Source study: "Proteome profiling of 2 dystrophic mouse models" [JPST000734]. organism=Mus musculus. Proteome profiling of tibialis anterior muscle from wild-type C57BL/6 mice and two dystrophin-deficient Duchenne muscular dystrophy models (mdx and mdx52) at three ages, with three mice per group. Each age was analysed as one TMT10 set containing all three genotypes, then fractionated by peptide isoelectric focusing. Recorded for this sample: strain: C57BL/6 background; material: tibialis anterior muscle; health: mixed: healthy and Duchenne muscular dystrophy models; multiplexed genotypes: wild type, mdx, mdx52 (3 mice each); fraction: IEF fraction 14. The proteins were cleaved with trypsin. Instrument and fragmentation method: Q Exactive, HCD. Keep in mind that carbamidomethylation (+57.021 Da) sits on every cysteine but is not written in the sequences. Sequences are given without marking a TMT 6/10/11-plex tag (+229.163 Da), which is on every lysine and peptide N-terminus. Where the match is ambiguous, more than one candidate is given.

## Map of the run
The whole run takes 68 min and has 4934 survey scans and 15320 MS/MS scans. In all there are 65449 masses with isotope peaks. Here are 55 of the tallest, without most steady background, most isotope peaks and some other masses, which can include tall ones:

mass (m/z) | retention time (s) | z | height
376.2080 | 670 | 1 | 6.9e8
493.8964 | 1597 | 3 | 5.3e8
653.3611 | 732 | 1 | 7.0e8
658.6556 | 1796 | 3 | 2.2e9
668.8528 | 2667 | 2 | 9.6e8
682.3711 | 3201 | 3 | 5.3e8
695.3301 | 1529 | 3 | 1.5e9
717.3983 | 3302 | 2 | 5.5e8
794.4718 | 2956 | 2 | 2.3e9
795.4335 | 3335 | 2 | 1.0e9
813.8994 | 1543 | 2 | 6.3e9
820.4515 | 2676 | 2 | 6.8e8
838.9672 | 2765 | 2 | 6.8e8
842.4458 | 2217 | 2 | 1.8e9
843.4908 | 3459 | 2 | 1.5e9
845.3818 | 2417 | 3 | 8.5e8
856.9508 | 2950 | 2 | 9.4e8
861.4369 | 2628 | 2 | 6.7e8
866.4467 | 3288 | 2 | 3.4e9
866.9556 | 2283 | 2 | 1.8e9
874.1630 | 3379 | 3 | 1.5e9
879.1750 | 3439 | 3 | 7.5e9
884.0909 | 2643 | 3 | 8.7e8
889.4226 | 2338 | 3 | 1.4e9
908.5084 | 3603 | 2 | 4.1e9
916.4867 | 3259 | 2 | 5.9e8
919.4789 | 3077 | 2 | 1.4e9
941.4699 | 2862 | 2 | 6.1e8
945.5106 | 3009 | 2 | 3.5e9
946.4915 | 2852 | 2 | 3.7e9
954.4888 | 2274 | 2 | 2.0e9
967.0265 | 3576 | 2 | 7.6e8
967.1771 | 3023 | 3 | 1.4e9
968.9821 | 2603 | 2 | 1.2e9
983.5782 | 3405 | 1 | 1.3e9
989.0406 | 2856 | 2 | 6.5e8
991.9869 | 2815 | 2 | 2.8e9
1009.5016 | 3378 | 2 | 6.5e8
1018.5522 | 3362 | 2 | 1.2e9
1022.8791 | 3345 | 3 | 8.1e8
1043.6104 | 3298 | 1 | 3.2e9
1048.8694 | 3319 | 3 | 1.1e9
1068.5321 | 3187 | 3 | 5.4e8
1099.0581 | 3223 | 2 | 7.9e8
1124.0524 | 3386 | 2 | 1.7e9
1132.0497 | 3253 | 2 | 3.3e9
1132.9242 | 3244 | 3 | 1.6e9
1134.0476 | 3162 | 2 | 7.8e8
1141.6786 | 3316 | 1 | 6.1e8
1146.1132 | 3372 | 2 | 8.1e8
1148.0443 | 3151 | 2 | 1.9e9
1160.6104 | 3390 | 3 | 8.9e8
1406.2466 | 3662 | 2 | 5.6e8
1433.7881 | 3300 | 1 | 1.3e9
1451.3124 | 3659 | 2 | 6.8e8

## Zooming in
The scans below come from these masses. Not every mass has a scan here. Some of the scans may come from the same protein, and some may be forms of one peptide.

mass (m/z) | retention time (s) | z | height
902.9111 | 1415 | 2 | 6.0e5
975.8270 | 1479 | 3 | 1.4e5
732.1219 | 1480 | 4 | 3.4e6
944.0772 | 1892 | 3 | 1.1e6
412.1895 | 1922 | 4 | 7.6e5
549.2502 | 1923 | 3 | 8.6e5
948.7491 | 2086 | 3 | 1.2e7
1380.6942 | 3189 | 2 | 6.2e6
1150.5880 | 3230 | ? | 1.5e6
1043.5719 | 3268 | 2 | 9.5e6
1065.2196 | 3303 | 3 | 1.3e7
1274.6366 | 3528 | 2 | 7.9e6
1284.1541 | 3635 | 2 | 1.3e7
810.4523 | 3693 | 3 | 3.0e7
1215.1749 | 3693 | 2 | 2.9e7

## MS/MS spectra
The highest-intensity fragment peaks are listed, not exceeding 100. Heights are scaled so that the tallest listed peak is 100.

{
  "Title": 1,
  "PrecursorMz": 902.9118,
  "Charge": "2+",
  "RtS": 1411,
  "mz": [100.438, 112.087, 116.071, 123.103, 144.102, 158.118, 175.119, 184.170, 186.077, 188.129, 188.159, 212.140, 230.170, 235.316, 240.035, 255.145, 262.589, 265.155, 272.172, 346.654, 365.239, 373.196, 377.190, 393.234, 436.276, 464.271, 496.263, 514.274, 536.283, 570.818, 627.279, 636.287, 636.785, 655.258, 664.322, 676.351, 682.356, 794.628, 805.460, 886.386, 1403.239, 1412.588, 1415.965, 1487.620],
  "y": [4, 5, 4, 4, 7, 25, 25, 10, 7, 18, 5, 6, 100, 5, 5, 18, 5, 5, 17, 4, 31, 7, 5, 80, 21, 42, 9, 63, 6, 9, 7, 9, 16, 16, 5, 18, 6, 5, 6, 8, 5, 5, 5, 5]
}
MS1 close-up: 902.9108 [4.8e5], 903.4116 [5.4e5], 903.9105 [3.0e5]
Interpreted peaks:
tag ion 230.170
b1 393.234
y4 514.274
b2 464.271
a1 365.239
y1 175.119
a2 436.276
b4 676.351
y2-NH3 255.145
y2 272.172
y4-H2O 496.263
y7 886.386
y12 1412.588
R-NH3 immonium 112.087
Sequence: YAPDENCPDQNPR
Match confidence: 99%
Protein: Cell surface hyaluronidase (Cemip2, Q5FWI3)

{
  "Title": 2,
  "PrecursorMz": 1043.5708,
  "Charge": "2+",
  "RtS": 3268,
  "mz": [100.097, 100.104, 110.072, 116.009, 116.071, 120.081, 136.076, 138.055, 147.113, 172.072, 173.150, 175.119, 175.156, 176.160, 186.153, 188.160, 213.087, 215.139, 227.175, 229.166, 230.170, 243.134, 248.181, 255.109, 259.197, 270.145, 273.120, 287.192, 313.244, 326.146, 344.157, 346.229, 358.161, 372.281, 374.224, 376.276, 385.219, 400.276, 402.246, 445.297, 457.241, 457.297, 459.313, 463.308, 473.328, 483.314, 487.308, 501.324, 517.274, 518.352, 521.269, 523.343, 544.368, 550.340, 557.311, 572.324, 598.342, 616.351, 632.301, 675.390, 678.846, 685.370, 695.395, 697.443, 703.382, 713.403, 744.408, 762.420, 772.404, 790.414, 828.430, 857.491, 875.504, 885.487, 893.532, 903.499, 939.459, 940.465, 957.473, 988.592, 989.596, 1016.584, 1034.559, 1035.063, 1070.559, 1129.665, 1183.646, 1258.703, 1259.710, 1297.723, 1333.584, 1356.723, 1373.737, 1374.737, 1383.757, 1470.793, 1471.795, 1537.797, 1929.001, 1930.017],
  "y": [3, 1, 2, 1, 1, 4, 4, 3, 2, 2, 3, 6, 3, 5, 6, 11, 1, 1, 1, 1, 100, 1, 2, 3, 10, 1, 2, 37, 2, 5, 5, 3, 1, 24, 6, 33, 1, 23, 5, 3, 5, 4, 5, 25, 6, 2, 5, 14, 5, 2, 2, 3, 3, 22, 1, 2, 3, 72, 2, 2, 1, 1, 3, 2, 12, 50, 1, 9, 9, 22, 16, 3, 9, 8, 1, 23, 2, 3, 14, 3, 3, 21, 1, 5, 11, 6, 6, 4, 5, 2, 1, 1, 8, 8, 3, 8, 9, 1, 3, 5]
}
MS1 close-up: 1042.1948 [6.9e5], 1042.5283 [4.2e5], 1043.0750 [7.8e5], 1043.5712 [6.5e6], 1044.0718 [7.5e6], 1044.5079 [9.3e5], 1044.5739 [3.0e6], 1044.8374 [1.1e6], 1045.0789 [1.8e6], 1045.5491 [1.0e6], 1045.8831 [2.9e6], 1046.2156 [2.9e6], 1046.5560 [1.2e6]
Interpreted peaks:
tag ion 230.170
b4 616.351
y4 713.403
b1 287.192
y1 376.276
y2 463.308
a2 372.281
b2 400.276
b7 903.499
b6 790.414
y3 550.340
b8 1016.584
y5 828.430
b3 501.324
y6 957.473
b5 703.382
y7 1070.559
a1 259.197
b6-H2O 772.404
a7 875.504
a6 762.420
y11 13C 1471.795
b11 13C 1374.737
b11 1373.737
b7-H2O 885.487
y11 1470.793
a3 473.328
y8 1183.646
b9 1129.665
prec-NH3^2 1035.063
b10 13C 1259.710
Y immonium 136.076
b10 1258.703
y4-H2O 695.395
a8 13C 989.596
a8 988.592
y2-H2O 445.297
b4-H2O 598.342
y10 1383.757
a5 675.390
y6-H2O 939.459
b3-H2O 483.314
prec-H2O^2 1034.559
b5-H2O 685.370
int(LT) 215.139
int(LL) 227.175
int(LE) 243.134
int(LED) 358.161
Sequence: GLTDSSLLLEDYSSK
Match confidence: 99%
Protein: Myomesin-1 (Myom1, Q62234)

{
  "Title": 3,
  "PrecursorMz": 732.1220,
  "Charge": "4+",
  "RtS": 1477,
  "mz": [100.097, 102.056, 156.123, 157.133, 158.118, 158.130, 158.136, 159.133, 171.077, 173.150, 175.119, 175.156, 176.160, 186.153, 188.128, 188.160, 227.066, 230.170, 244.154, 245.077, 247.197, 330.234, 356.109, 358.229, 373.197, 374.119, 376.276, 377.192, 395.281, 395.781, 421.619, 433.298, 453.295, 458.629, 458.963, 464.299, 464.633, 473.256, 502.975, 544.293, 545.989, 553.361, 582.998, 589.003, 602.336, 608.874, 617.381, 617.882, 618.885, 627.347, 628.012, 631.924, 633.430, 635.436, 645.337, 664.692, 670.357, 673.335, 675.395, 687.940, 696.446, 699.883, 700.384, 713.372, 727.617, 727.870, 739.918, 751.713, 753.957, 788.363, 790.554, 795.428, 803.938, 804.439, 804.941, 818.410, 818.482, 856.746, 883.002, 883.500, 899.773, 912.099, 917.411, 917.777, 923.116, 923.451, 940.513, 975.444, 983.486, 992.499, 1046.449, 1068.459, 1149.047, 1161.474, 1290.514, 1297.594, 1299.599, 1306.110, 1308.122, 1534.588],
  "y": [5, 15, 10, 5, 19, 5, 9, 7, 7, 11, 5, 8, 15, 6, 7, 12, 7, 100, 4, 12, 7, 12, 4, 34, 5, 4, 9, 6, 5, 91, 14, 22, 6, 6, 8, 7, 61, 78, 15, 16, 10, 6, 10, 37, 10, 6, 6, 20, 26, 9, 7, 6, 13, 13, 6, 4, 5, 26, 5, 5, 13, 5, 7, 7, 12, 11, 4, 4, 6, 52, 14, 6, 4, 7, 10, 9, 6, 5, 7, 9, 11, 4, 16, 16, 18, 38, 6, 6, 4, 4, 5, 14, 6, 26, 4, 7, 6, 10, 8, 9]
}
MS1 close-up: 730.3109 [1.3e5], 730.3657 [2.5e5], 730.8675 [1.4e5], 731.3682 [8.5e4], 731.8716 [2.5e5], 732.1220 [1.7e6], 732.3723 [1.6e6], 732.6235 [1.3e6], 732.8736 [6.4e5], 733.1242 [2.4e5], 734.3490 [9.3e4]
Interpreted peaks:
tag ion 230.170
y3^2 395.781
b2 473.256
y6^3 464.633
b5 788.363
y9^3 589.003
b1 358.229
b8 1161.474
b4 673.335
y2 433.298
b3 544.293
b6 917.411
y7^3 502.975
E immonium 102.056
y5^3 421.619
b14^2 1068.459
y3 790.554
y6^2 696.446
a1 330.234
prec-H2O^4 727.617
int(ED) 245.077
prec-NH3^4 727.870
int(DEK) 602.336
y8^3 545.989
b11 1534.588
y1 376.276
y15^3 818.410
y10^3 627.347
y9^2 13C 883.500
y9^2 883.002
int(ED-H2O) 227.066
y12^3 713.372
y4^2 453.295
y5^2 631.924
y8^2 818.482
a4 645.337
y7^2 753.957
y10^2 940.513
y11^3 670.357
b7 1046.449
y16^3 856.746
int(EDE-H2O) 356.109
y13^3 751.713
b9 1290.514
int(EDE) 374.119
Sequence: QDAEDEEDEEDEKDKGK
Match confidence: 99%
Protein: Nuclear migration protein nudC (Nudc, O35685)

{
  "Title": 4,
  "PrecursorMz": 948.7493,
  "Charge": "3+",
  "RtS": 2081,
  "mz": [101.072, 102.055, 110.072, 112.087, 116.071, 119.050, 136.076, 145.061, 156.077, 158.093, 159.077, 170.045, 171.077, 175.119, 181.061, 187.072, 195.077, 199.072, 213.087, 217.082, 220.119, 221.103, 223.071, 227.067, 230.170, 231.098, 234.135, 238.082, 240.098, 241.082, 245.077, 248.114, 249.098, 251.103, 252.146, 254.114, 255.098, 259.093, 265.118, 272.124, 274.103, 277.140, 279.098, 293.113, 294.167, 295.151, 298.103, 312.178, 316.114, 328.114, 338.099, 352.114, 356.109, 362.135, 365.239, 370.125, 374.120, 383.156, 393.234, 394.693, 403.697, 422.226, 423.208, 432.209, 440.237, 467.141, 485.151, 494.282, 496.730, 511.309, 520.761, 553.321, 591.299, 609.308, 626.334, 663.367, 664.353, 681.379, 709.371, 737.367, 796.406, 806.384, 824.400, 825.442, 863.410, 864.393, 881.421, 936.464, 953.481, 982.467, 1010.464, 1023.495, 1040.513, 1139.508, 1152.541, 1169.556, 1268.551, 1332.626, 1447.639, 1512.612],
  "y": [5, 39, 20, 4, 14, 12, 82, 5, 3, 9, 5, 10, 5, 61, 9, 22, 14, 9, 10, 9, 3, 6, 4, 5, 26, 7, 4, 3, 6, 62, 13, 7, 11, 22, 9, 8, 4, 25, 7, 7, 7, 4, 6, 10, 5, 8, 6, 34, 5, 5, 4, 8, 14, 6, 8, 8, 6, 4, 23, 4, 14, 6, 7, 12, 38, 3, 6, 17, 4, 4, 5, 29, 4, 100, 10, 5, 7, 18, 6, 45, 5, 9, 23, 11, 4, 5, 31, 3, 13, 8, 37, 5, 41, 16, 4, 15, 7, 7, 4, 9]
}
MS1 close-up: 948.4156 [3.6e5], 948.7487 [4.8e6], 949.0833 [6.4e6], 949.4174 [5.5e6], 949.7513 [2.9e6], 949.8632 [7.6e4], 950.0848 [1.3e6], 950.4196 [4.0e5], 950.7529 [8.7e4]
Interpreted peaks:
b3 609.308
Y immonium 136.076
int(EE-H2O) 241.082
y1 175.119
b4 737.367
y8 1040.513
E immonium 102.055
y3 440.237
b7 1010.464
y2 312.178
b6 881.421
y4 553.321
tag ion 230.170
int(EE) 259.093
b1 393.234
b5 824.400
int(GE) 187.072
int(DY-CO) 251.103
H immonium 110.072
y5 681.379
b2 494.282
b8 1139.508
y9 1169.556
int(EED-H2O) 356.109
y7 953.481
int(ED) 245.077
int(SE(+14.02)-H2O) 213.087
int(YE) 293.113
int(TD-H2O) 199.072
b5-H2O 806.384
b11 1512.612
y1-NH3 158.093
int(TD) 217.082
a1 365.239
y2-NH3 295.151
a7 982.467
int(YE-CO) 265.118
y5-NH3 664.353
int(SGE) 274.103
y10 1332.626
b9 1268.551
int(SE(+14.02)) 231.098
y3-NH3 423.208
a4 709.371
int(EED) 374.120
int(GEE-H2O) 298.103
y3-H2O 422.226
int(DY) 279.098
a5 796.406
int(GE-CO) 159.077
y2-H2O 294.167
y8^2 520.761
y8-NH3 1023.495
Q immonium 101.072
int(GEE) 316.114
int(SG) 145.061
int(ED-H2O) 227.067
b6-NH3 864.393
b6-H2O 863.410
R-NH3 immonium 112.087
y11 1447.639
b3-H2O 591.299
Sequence: YTDQSGEEEEDYESE(+14.02)EQLQHR
Match confidence: 45%
Alternatives: YTDQSGEEEEDYESEE(+14.02)QLQHR (45%)
Too few site-determining ions to place the modification firmly.
Protein: Ubiquinone biosynthesis protein COQ9, mitochondrial (Coq9, Q8K1Z0)

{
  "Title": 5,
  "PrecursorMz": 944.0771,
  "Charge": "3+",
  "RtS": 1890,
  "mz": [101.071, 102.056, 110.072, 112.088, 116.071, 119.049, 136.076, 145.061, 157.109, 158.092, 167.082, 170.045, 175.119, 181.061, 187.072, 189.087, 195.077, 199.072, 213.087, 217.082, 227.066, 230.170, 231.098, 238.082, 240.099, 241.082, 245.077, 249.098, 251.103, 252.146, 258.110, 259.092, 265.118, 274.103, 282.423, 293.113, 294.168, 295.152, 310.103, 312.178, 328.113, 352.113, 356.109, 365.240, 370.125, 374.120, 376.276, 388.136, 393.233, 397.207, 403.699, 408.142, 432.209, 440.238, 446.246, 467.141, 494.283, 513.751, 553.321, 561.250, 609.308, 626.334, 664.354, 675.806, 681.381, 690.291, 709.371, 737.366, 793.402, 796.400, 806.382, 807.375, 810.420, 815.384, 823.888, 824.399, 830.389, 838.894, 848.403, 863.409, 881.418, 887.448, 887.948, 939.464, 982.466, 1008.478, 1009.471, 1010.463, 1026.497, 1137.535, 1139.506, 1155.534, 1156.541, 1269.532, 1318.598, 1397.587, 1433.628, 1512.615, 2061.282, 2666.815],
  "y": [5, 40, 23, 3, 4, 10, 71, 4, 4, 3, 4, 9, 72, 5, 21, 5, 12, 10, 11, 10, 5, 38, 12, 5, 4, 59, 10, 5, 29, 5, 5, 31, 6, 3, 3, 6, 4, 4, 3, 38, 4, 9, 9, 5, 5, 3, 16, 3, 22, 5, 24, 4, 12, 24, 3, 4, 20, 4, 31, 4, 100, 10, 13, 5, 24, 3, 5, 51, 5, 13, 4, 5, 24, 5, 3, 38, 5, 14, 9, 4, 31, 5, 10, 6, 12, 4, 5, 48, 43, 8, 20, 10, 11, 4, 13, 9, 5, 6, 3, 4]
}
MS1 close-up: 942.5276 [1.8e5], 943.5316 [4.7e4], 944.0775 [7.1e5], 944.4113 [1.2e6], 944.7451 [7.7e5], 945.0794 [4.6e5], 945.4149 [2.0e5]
Interpreted peaks:
b3 609.308
y1 175.119
Y immonium 136.076
int(EE-H2O) 241.082
b4 737.366
b7 1010.463
y8 1026.497
E immonium 102.056
y2 312.178
b5 824.399
tag ion 230.170
int(EE) 259.092
b6 881.418
y4 553.321
y3 440.238
y6 810.420
y5 681.381
H immonium 110.072
b1 393.233
int(GE) 187.072
b8 1139.506
b2 494.283
y5-NH3 664.354
a5 796.400
y10 1318.598
a7 982.466
int(EE-CO) 231.098
y9 13C 1156.541
int(ED) 245.077
int(TD-H2O) 199.072
y9 1155.534
int(TD) 217.082
int(EED-H2O) 356.109
b10 1397.587
y9-H2O 1137.535
b11 1512.615
int(YE) 293.113
y7 939.464
int(YE-CO) 265.118
b5-NH3 807.375
y11 1433.628
a4 709.371
int(TD-CO) 189.087
a1 365.240
int(ED-H2O) 227.066
Q immonium 101.071
int(EQ) 258.110
y8-NH3 1009.471
int(EEE-H2O) 370.125
y6-NH3 793.402
y2-H2O 294.168
y1-H2O 157.109
b5-H2O 806.382
int(SG) 145.061
b6-H2O 863.409
int(EDY) 408.142
int(EQ-H2O) 240.099
y8-H2O 1008.478
y8^2 513.751
y2-NH3 295.152
y1-NH3 158.092
R-NH3 immonium 112.088
int(EED) 374.120
int(EEE) 388.136
int(SGE) 274.103
Sequence: YTDQSGEEEEDYESEEQLQHR
Match confidence: 99%
Protein: Ubiquinone biosynthesis protein COQ9, mitochondrial (Coq9, Q8K1Z0)

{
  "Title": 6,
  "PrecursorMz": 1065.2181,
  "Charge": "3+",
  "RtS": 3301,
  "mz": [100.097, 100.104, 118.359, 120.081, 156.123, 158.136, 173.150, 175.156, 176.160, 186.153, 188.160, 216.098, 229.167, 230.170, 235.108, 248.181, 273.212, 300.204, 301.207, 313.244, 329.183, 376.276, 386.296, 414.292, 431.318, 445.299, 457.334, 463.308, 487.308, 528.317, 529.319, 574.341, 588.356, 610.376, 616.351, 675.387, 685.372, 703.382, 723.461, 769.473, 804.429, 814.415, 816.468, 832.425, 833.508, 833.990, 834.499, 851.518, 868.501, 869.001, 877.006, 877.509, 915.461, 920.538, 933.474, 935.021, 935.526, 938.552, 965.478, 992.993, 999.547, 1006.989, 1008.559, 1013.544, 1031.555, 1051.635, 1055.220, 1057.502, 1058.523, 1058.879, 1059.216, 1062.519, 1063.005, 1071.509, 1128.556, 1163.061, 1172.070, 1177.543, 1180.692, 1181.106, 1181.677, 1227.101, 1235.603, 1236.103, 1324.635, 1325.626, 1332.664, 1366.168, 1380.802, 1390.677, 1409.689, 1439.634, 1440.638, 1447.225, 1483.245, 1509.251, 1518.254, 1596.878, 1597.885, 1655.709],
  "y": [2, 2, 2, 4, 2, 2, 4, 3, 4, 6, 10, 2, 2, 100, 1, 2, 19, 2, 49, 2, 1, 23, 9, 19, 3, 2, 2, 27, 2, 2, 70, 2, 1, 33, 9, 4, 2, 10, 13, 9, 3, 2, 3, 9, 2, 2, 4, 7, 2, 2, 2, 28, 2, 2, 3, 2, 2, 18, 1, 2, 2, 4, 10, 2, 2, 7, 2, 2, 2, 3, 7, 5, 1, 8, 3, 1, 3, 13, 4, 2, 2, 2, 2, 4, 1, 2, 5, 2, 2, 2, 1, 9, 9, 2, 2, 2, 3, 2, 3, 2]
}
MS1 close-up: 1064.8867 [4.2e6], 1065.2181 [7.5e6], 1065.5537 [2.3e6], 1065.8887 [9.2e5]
Interpreted peaks:
tag ion 230.170
b3 529.319
b1 301.207
y3 610.376
y11^2 877.509
y2 463.308
y1 376.276
a1 273.212
b2 414.292
y6 938.552
y4 723.461
b9 1177.543
y13^2 1008.559
b5 703.382
b6 832.425
a2 386.296
b4 616.351
b11 13C 1440.638
y9^2 769.473
b11 1439.634
b15^2 1071.509
y7 1051.635
y5 851.518
prec-NH3^3 1059.216
b8 1062.519
y19^2 1332.664
y5-NH3 834.499
b18^2 13C 1236.103
F immonium 120.081
a5 675.387
b14^2 1006.989
b7 933.474
a6 804.429
prec-H2O^3 1058.879
y12^2 13C 935.526
int(EK) 487.308
y11-NH3^2 869.001
b6-H2O 814.415
b7-H2O 915.461
b18^2 1235.603
y16^2 1181.106
y5-H2O 833.508
y6-H2O 920.538
y12^2 935.021
int(SQ) 216.098
b13 1655.709
y10^2 833.990
y2-H2O 445.299
y13-H2O^2 999.547
int(SEK) 574.341
y11-H2O^2 868.501
b5-H2O 685.372
int(ISQ) 329.183
int(FS) 235.108
b17-NH3^2 1163.061
b15-NH3^2 1063.005
a4 588.356
Sequence: AIDSSETEDFDSEKEISQIFSK via the M+1 peak
Match confidence: 99%
Protein: Palladin (Palld, Q9ET54)

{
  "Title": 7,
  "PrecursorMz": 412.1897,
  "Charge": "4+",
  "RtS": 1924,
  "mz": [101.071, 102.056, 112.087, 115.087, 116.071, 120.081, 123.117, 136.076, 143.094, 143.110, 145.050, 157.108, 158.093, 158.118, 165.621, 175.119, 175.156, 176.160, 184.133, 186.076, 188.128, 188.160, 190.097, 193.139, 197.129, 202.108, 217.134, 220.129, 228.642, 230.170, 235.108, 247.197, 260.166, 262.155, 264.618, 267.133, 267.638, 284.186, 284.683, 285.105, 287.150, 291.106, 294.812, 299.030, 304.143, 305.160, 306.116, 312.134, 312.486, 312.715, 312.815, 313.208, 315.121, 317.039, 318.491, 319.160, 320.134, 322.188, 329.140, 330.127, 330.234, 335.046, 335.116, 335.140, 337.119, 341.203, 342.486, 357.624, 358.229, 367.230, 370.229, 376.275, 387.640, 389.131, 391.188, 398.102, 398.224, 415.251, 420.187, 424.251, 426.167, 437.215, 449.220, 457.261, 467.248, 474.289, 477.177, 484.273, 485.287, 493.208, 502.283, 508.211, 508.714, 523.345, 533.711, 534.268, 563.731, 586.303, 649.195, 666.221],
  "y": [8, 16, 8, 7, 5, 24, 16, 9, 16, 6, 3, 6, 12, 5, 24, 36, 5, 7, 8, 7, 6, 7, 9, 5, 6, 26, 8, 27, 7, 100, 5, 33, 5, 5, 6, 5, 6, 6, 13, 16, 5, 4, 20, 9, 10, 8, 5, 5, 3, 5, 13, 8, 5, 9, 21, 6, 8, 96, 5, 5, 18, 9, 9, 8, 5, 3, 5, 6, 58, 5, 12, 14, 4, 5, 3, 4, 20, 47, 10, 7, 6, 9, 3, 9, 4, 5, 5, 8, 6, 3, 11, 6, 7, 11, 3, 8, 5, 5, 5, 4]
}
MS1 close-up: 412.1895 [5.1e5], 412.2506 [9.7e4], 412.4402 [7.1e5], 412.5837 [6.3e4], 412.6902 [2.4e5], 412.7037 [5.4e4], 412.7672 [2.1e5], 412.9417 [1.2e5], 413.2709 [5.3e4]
Interpreted peaks:
tag ion 230.170
y2 322.188
b1 358.229
b2 415.251
y1 175.119
F immonium 120.081
b2-NH3 398.224
a1 330.234
E immonium 102.056
y1-NH3 158.093
b3 502.283
y3-NH3 420.187
y3 437.215
y4 534.268
y2-NH3 305.160
b3-H2O 484.273
Q immonium 101.071
R-NH3 immonium 112.087
y8^2 13C 508.714
y4^2 267.638
y8^2 508.211
y1-H2O 157.108
a3 474.289
y9-H2O^2 563.731
y6^2 387.640
Sequence: QGSEIQDSPDFR with a calcium ion in place of two protons (+37.947 Da) (unlocalised)
Match confidence: 90%
Protein: Palladin (Palld, Q9ET54)

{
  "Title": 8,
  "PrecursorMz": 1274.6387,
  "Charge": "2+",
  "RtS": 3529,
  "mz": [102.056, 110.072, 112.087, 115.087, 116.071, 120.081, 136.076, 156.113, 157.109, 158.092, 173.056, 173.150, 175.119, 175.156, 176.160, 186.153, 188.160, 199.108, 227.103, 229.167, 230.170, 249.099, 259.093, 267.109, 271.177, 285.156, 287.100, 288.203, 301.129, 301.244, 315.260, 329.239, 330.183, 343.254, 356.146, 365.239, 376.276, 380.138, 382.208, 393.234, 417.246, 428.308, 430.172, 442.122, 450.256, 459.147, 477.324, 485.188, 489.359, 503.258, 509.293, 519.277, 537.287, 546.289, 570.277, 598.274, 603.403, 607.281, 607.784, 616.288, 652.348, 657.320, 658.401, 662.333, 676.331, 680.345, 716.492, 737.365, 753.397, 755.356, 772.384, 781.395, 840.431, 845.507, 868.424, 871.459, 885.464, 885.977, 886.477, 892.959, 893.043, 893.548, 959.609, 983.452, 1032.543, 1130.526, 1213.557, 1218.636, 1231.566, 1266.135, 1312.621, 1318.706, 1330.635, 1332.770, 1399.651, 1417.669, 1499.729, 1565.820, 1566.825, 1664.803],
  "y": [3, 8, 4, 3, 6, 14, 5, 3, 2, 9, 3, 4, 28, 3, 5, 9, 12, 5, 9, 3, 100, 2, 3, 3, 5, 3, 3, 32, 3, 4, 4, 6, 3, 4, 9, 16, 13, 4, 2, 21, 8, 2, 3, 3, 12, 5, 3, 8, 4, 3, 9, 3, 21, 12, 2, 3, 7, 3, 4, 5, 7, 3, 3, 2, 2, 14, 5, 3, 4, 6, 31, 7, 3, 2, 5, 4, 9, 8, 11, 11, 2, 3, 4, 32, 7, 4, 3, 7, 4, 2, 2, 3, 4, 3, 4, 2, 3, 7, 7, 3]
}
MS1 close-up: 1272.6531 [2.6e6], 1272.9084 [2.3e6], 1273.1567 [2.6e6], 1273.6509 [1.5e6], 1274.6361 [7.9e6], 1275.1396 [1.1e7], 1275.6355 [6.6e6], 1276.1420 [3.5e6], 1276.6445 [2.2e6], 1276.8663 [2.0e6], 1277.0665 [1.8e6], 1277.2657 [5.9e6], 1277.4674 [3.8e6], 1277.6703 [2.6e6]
Interpreted peaks:
tag ion 230.170
b7 983.452
y2 288.203
y6 772.384
y1 175.119
b1 393.234
b3 537.287
a1 365.239
b4 680.345
F immonium 120.081
y4 546.289
b2 450.256
y7 885.464
int(PEE) 356.146
a3 509.293
int(PE) 227.103
y1-NH3 158.092
y3 417.246
int(PEEE) 485.188
b5 781.395
y13 13C 1566.825
y13 1565.820
a4 652.348
y10 1218.636
y8 1032.543
y6-NH3 755.356
b6 868.424
Y immonium 136.076
y2-NH3 271.177
int(PE-CO) 199.108
b9 1231.566
a5 753.397
b8 1130.526
b10 1330.635
R-NH3 immonium 112.087
b11-H2O 1399.651
b3-H2O 519.277
int(PEEEL) 598.274
b9-H2O 1213.557
y5-H2O 657.320
a6 840.431
E immonium 102.056
int(EE) 259.093
prec-NH3^2 1266.135
b10-H2O 1312.621
y1-H2O 157.109
b11 1417.669
b4-H2O 662.333
Sequence: YGSE(+14.02)TSDFTVSVFIPEEELR
Match confidence: 90%
Protein: Myomesin-1 (Myom1, Q62234)

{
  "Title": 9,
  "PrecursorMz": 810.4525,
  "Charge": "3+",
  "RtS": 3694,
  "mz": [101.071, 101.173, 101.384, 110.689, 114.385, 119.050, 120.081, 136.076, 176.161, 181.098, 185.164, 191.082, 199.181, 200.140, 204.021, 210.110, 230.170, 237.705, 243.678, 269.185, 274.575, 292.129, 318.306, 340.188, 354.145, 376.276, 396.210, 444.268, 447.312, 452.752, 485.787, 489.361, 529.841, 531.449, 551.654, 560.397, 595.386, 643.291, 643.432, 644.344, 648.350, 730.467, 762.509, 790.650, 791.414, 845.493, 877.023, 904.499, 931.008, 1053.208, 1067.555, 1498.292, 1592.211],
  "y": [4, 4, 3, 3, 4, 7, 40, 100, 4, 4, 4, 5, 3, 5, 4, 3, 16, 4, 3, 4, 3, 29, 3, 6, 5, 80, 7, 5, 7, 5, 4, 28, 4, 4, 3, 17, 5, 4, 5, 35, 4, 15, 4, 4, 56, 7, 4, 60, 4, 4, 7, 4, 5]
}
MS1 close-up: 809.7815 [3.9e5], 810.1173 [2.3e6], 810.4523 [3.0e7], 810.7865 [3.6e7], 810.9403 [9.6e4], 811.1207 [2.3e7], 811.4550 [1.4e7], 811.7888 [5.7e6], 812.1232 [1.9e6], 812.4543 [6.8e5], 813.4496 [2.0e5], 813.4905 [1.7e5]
Interpreted peaks:
Y immonium 136.076
y1 376.276
b6 904.499
b5 791.414
F immonium 120.081
b4 644.344
int(YQ) 292.129
y2 489.361
y3 560.397
tag ion 230.170
y5-CH4SO 730.467
b7 1067.555
y6-CH4SO 845.493
y4-CH4SO 643.432
b2 444.268
Q immonium 101.071
Sequence: DVAEFLYQVLIDSM(+15.99)ALK
Match confidence: 99%
Protein: Signal recognition particle receptor subunit beta (Srprb, P47758)

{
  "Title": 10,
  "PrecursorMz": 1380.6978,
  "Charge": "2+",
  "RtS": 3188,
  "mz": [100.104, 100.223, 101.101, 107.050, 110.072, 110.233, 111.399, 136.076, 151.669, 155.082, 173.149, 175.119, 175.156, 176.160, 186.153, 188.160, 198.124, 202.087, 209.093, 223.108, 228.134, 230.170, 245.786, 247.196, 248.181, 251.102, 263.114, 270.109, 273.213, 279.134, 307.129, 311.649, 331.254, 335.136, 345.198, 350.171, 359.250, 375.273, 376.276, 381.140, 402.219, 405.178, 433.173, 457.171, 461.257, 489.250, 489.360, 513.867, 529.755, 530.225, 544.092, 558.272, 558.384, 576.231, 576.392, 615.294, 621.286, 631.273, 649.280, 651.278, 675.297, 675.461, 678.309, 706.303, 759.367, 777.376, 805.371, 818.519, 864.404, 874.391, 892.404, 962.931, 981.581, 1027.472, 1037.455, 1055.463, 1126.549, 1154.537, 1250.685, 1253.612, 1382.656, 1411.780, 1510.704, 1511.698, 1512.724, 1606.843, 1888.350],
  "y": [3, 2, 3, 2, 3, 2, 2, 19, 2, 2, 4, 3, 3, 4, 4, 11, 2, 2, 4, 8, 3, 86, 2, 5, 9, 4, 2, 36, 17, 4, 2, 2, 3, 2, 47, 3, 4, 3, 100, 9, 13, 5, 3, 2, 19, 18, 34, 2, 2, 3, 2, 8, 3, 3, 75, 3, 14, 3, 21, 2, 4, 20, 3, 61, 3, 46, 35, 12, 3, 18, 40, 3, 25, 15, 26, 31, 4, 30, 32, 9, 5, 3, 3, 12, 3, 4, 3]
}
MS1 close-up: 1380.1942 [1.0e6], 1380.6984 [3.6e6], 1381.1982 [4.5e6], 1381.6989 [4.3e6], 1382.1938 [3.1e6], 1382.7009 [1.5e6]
Interpreted peaks:
y1 376.276
tag ion 230.170
y3 576.392
b5 706.303
b1 345.198
a6 777.376
b7 892.404
int(PGD) 270.109
b6 805.371
y2 489.360
y9 1250.685
b8 1055.463
b9 1154.537
b8-H2O 1037.455
y6 981.581
b4 649.280
y4 675.461
Y immonium 136.076
a3 461.257
b3 489.250
b7-H2O 874.391
a8 1027.472
a4 621.286
b2 402.219
y5 818.519
b10 1253.612
int(SY-CO) 223.108
int(SY) 251.102
y1-NH3 359.250
int(YE(+14.02)-CO) 279.134
int(PGDYE(+14.02)V) 675.297
y12 1606.843
a7 864.404
int(PGDY) 433.173
a5 678.309
b4-H2O 631.273
int(PGDYE(+14.02)) 576.231
int(VSY) 350.171
b12 1510.704
y3-H2O 558.384
int(VQ) 228.134
int(PG) 155.082
int(YE(+14.02)) 307.129
Sequence: DGSCGVSYVVQEPGDYE(+14.02)VSIK
Match confidence: 90%
Protein: Filamin-C (Flnc, Q8VHX6)

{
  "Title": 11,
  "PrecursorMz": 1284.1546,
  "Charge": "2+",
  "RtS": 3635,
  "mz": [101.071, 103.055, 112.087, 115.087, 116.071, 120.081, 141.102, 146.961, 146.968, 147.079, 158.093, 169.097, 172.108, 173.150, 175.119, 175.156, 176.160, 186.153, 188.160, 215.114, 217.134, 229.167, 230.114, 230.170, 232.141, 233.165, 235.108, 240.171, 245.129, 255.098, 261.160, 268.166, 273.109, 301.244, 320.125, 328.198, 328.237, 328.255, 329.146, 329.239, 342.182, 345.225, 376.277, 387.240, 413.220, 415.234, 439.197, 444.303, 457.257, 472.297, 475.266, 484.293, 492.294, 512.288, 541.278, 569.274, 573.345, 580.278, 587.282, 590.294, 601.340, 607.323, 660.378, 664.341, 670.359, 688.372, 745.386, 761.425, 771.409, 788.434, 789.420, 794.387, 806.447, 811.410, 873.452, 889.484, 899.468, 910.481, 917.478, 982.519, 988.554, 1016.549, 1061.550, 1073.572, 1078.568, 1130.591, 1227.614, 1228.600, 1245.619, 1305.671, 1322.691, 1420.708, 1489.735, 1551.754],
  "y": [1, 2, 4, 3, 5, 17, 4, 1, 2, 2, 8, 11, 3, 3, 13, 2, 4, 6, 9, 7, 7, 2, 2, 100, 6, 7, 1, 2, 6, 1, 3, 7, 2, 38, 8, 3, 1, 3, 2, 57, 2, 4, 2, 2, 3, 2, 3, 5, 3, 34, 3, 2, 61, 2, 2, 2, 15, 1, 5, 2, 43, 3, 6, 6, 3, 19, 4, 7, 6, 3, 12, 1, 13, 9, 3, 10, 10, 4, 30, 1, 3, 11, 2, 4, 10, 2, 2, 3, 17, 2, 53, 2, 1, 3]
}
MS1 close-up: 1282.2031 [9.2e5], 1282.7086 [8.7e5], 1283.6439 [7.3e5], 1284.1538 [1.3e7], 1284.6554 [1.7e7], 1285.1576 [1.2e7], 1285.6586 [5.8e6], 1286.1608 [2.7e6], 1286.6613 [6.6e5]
Interpreted peaks:
tag ion 230.170
y4 492.294
b1 329.239
y12 1322.691
b3 601.340
a1 301.244
b2 472.297
b6 917.478
b4 688.372
b10 1245.619
F immonium 120.081
a3 573.345
y1 175.119
b5 789.420
int(PA) 169.097
b7 1016.549
b6-H2O 899.468
a6 889.484
y10 1078.568
y7 811.410
int(FGD) 320.125
y1-NH3 158.093
int(FL-CO) 233.165
int(PF-CO) 217.134
a5 761.425
int(PAV) 268.166
y2-NH3 215.114
b5-H2O 771.409
a4 660.378
y2 232.141
y6 664.341
int(PF) 245.129
a2 444.303
int(PAVFGD) 587.282
y3 345.225
y8 910.481
R-NH3 immonium 112.087
b8 1073.572
int(PA-CO) 141.102
y5 607.323
a7 988.554
b10-NH3 1228.600
int(PFPA) 413.220
y4-NH3 475.266
y15 1551.754
int(FL) 261.160
b4-H2O 670.359
y3-NH3 328.198
y5-NH3 590.294
y12-NH3 1305.671
int(PFPAV) 512.288
b10-H2O 1227.614
int(FPAV) 415.234
int(VGGD) 329.146
int(PFP) 342.182
y10-NH3 1061.550
b9 1130.591
int(E(+14.02)E) 273.109
int(TQ) 230.114
b12 1489.735
Q immonium 101.071
y7-NH3 794.387
int(E(+14.02)E-H2O) 255.098
Sequence: VE(+14.02)ESTQVGGDPFPAVFGDFLGR
Match confidence: 90%
Protein: Filamin-C (Flnc, Q8VHX6)

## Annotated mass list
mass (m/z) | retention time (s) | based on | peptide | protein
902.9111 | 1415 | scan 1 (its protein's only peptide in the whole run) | YAPDENCPDQNPR | Cemip2 (rests on one peptide)
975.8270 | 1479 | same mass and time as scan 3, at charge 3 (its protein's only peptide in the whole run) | QDAEDEEDEEDEKDKGK | Nudc (rests on one peptide)
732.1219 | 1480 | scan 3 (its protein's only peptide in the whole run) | QDAEDEEDEEDEKDKGK | Nudc (rests on one peptide)
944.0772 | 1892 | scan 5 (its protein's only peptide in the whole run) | YTDQSGEEEEDYESEEQLQHR | Coq9 (rests on one peptide)
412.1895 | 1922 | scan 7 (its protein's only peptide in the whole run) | QGSEIQDSPDFR, carrying a calcium ion in place of two protons (+37.947 Da) at an undetermined site | Palld (rests on one peptide)
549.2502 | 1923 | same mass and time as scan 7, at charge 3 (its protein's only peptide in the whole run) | QGSEIQDSPDFR plus a calcium ion in place of two protons (+37.947 Da), site not determined | Palld (rests on one peptide)
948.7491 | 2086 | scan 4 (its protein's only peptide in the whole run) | YTDQSGEEEEDYESE(+14.02)EQLQHR (site uncertain) | Coq9 (rests on one peptide)
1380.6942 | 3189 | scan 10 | DGSCGVSYVVQEPGDYE(+14.02)VSIK | Flnc
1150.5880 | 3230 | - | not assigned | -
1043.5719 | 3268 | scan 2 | GLTDSSLLLEDYSSK | Myom1
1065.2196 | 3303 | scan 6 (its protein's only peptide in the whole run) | AIDSSETEDFDSEKEISQIFSK via the M+1 peak | Palld (rests on one peptide)
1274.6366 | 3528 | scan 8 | YGSE(+14.02)TSDFTVSVFIPEEELR | Myom1
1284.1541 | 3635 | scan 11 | VE(+14.02)ESTQVGGDPFPAVFGDFLGR | Flnc
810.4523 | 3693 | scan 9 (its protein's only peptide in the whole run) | DVAEFLYQVLIDSM(+15.99)ALK | Srprb (rests on one peptide)
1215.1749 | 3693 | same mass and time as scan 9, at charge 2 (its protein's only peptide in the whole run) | DVAEFLYQVLIDSM(+15.99)ALK | Srprb (rests on one peptide)

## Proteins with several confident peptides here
- Scans 2 and 8: 2 peptides of Myomesin-1 (Myom1, Q62234). These scans cover residues 108-122 and 1634-1653 of its 1667 residues.
- Scans 6 and 7: 2 peptides of Palladin (Palld, Q9ET54). These scans cover residues 49-70 and 484-495 of its 1408 residues.
- Scans 10 and 11: 2 peptides of Filamin-C (Flnc, Q8VHX6). These scans cover residues 2208-2229 and 2367-2387 of its 2726 residues.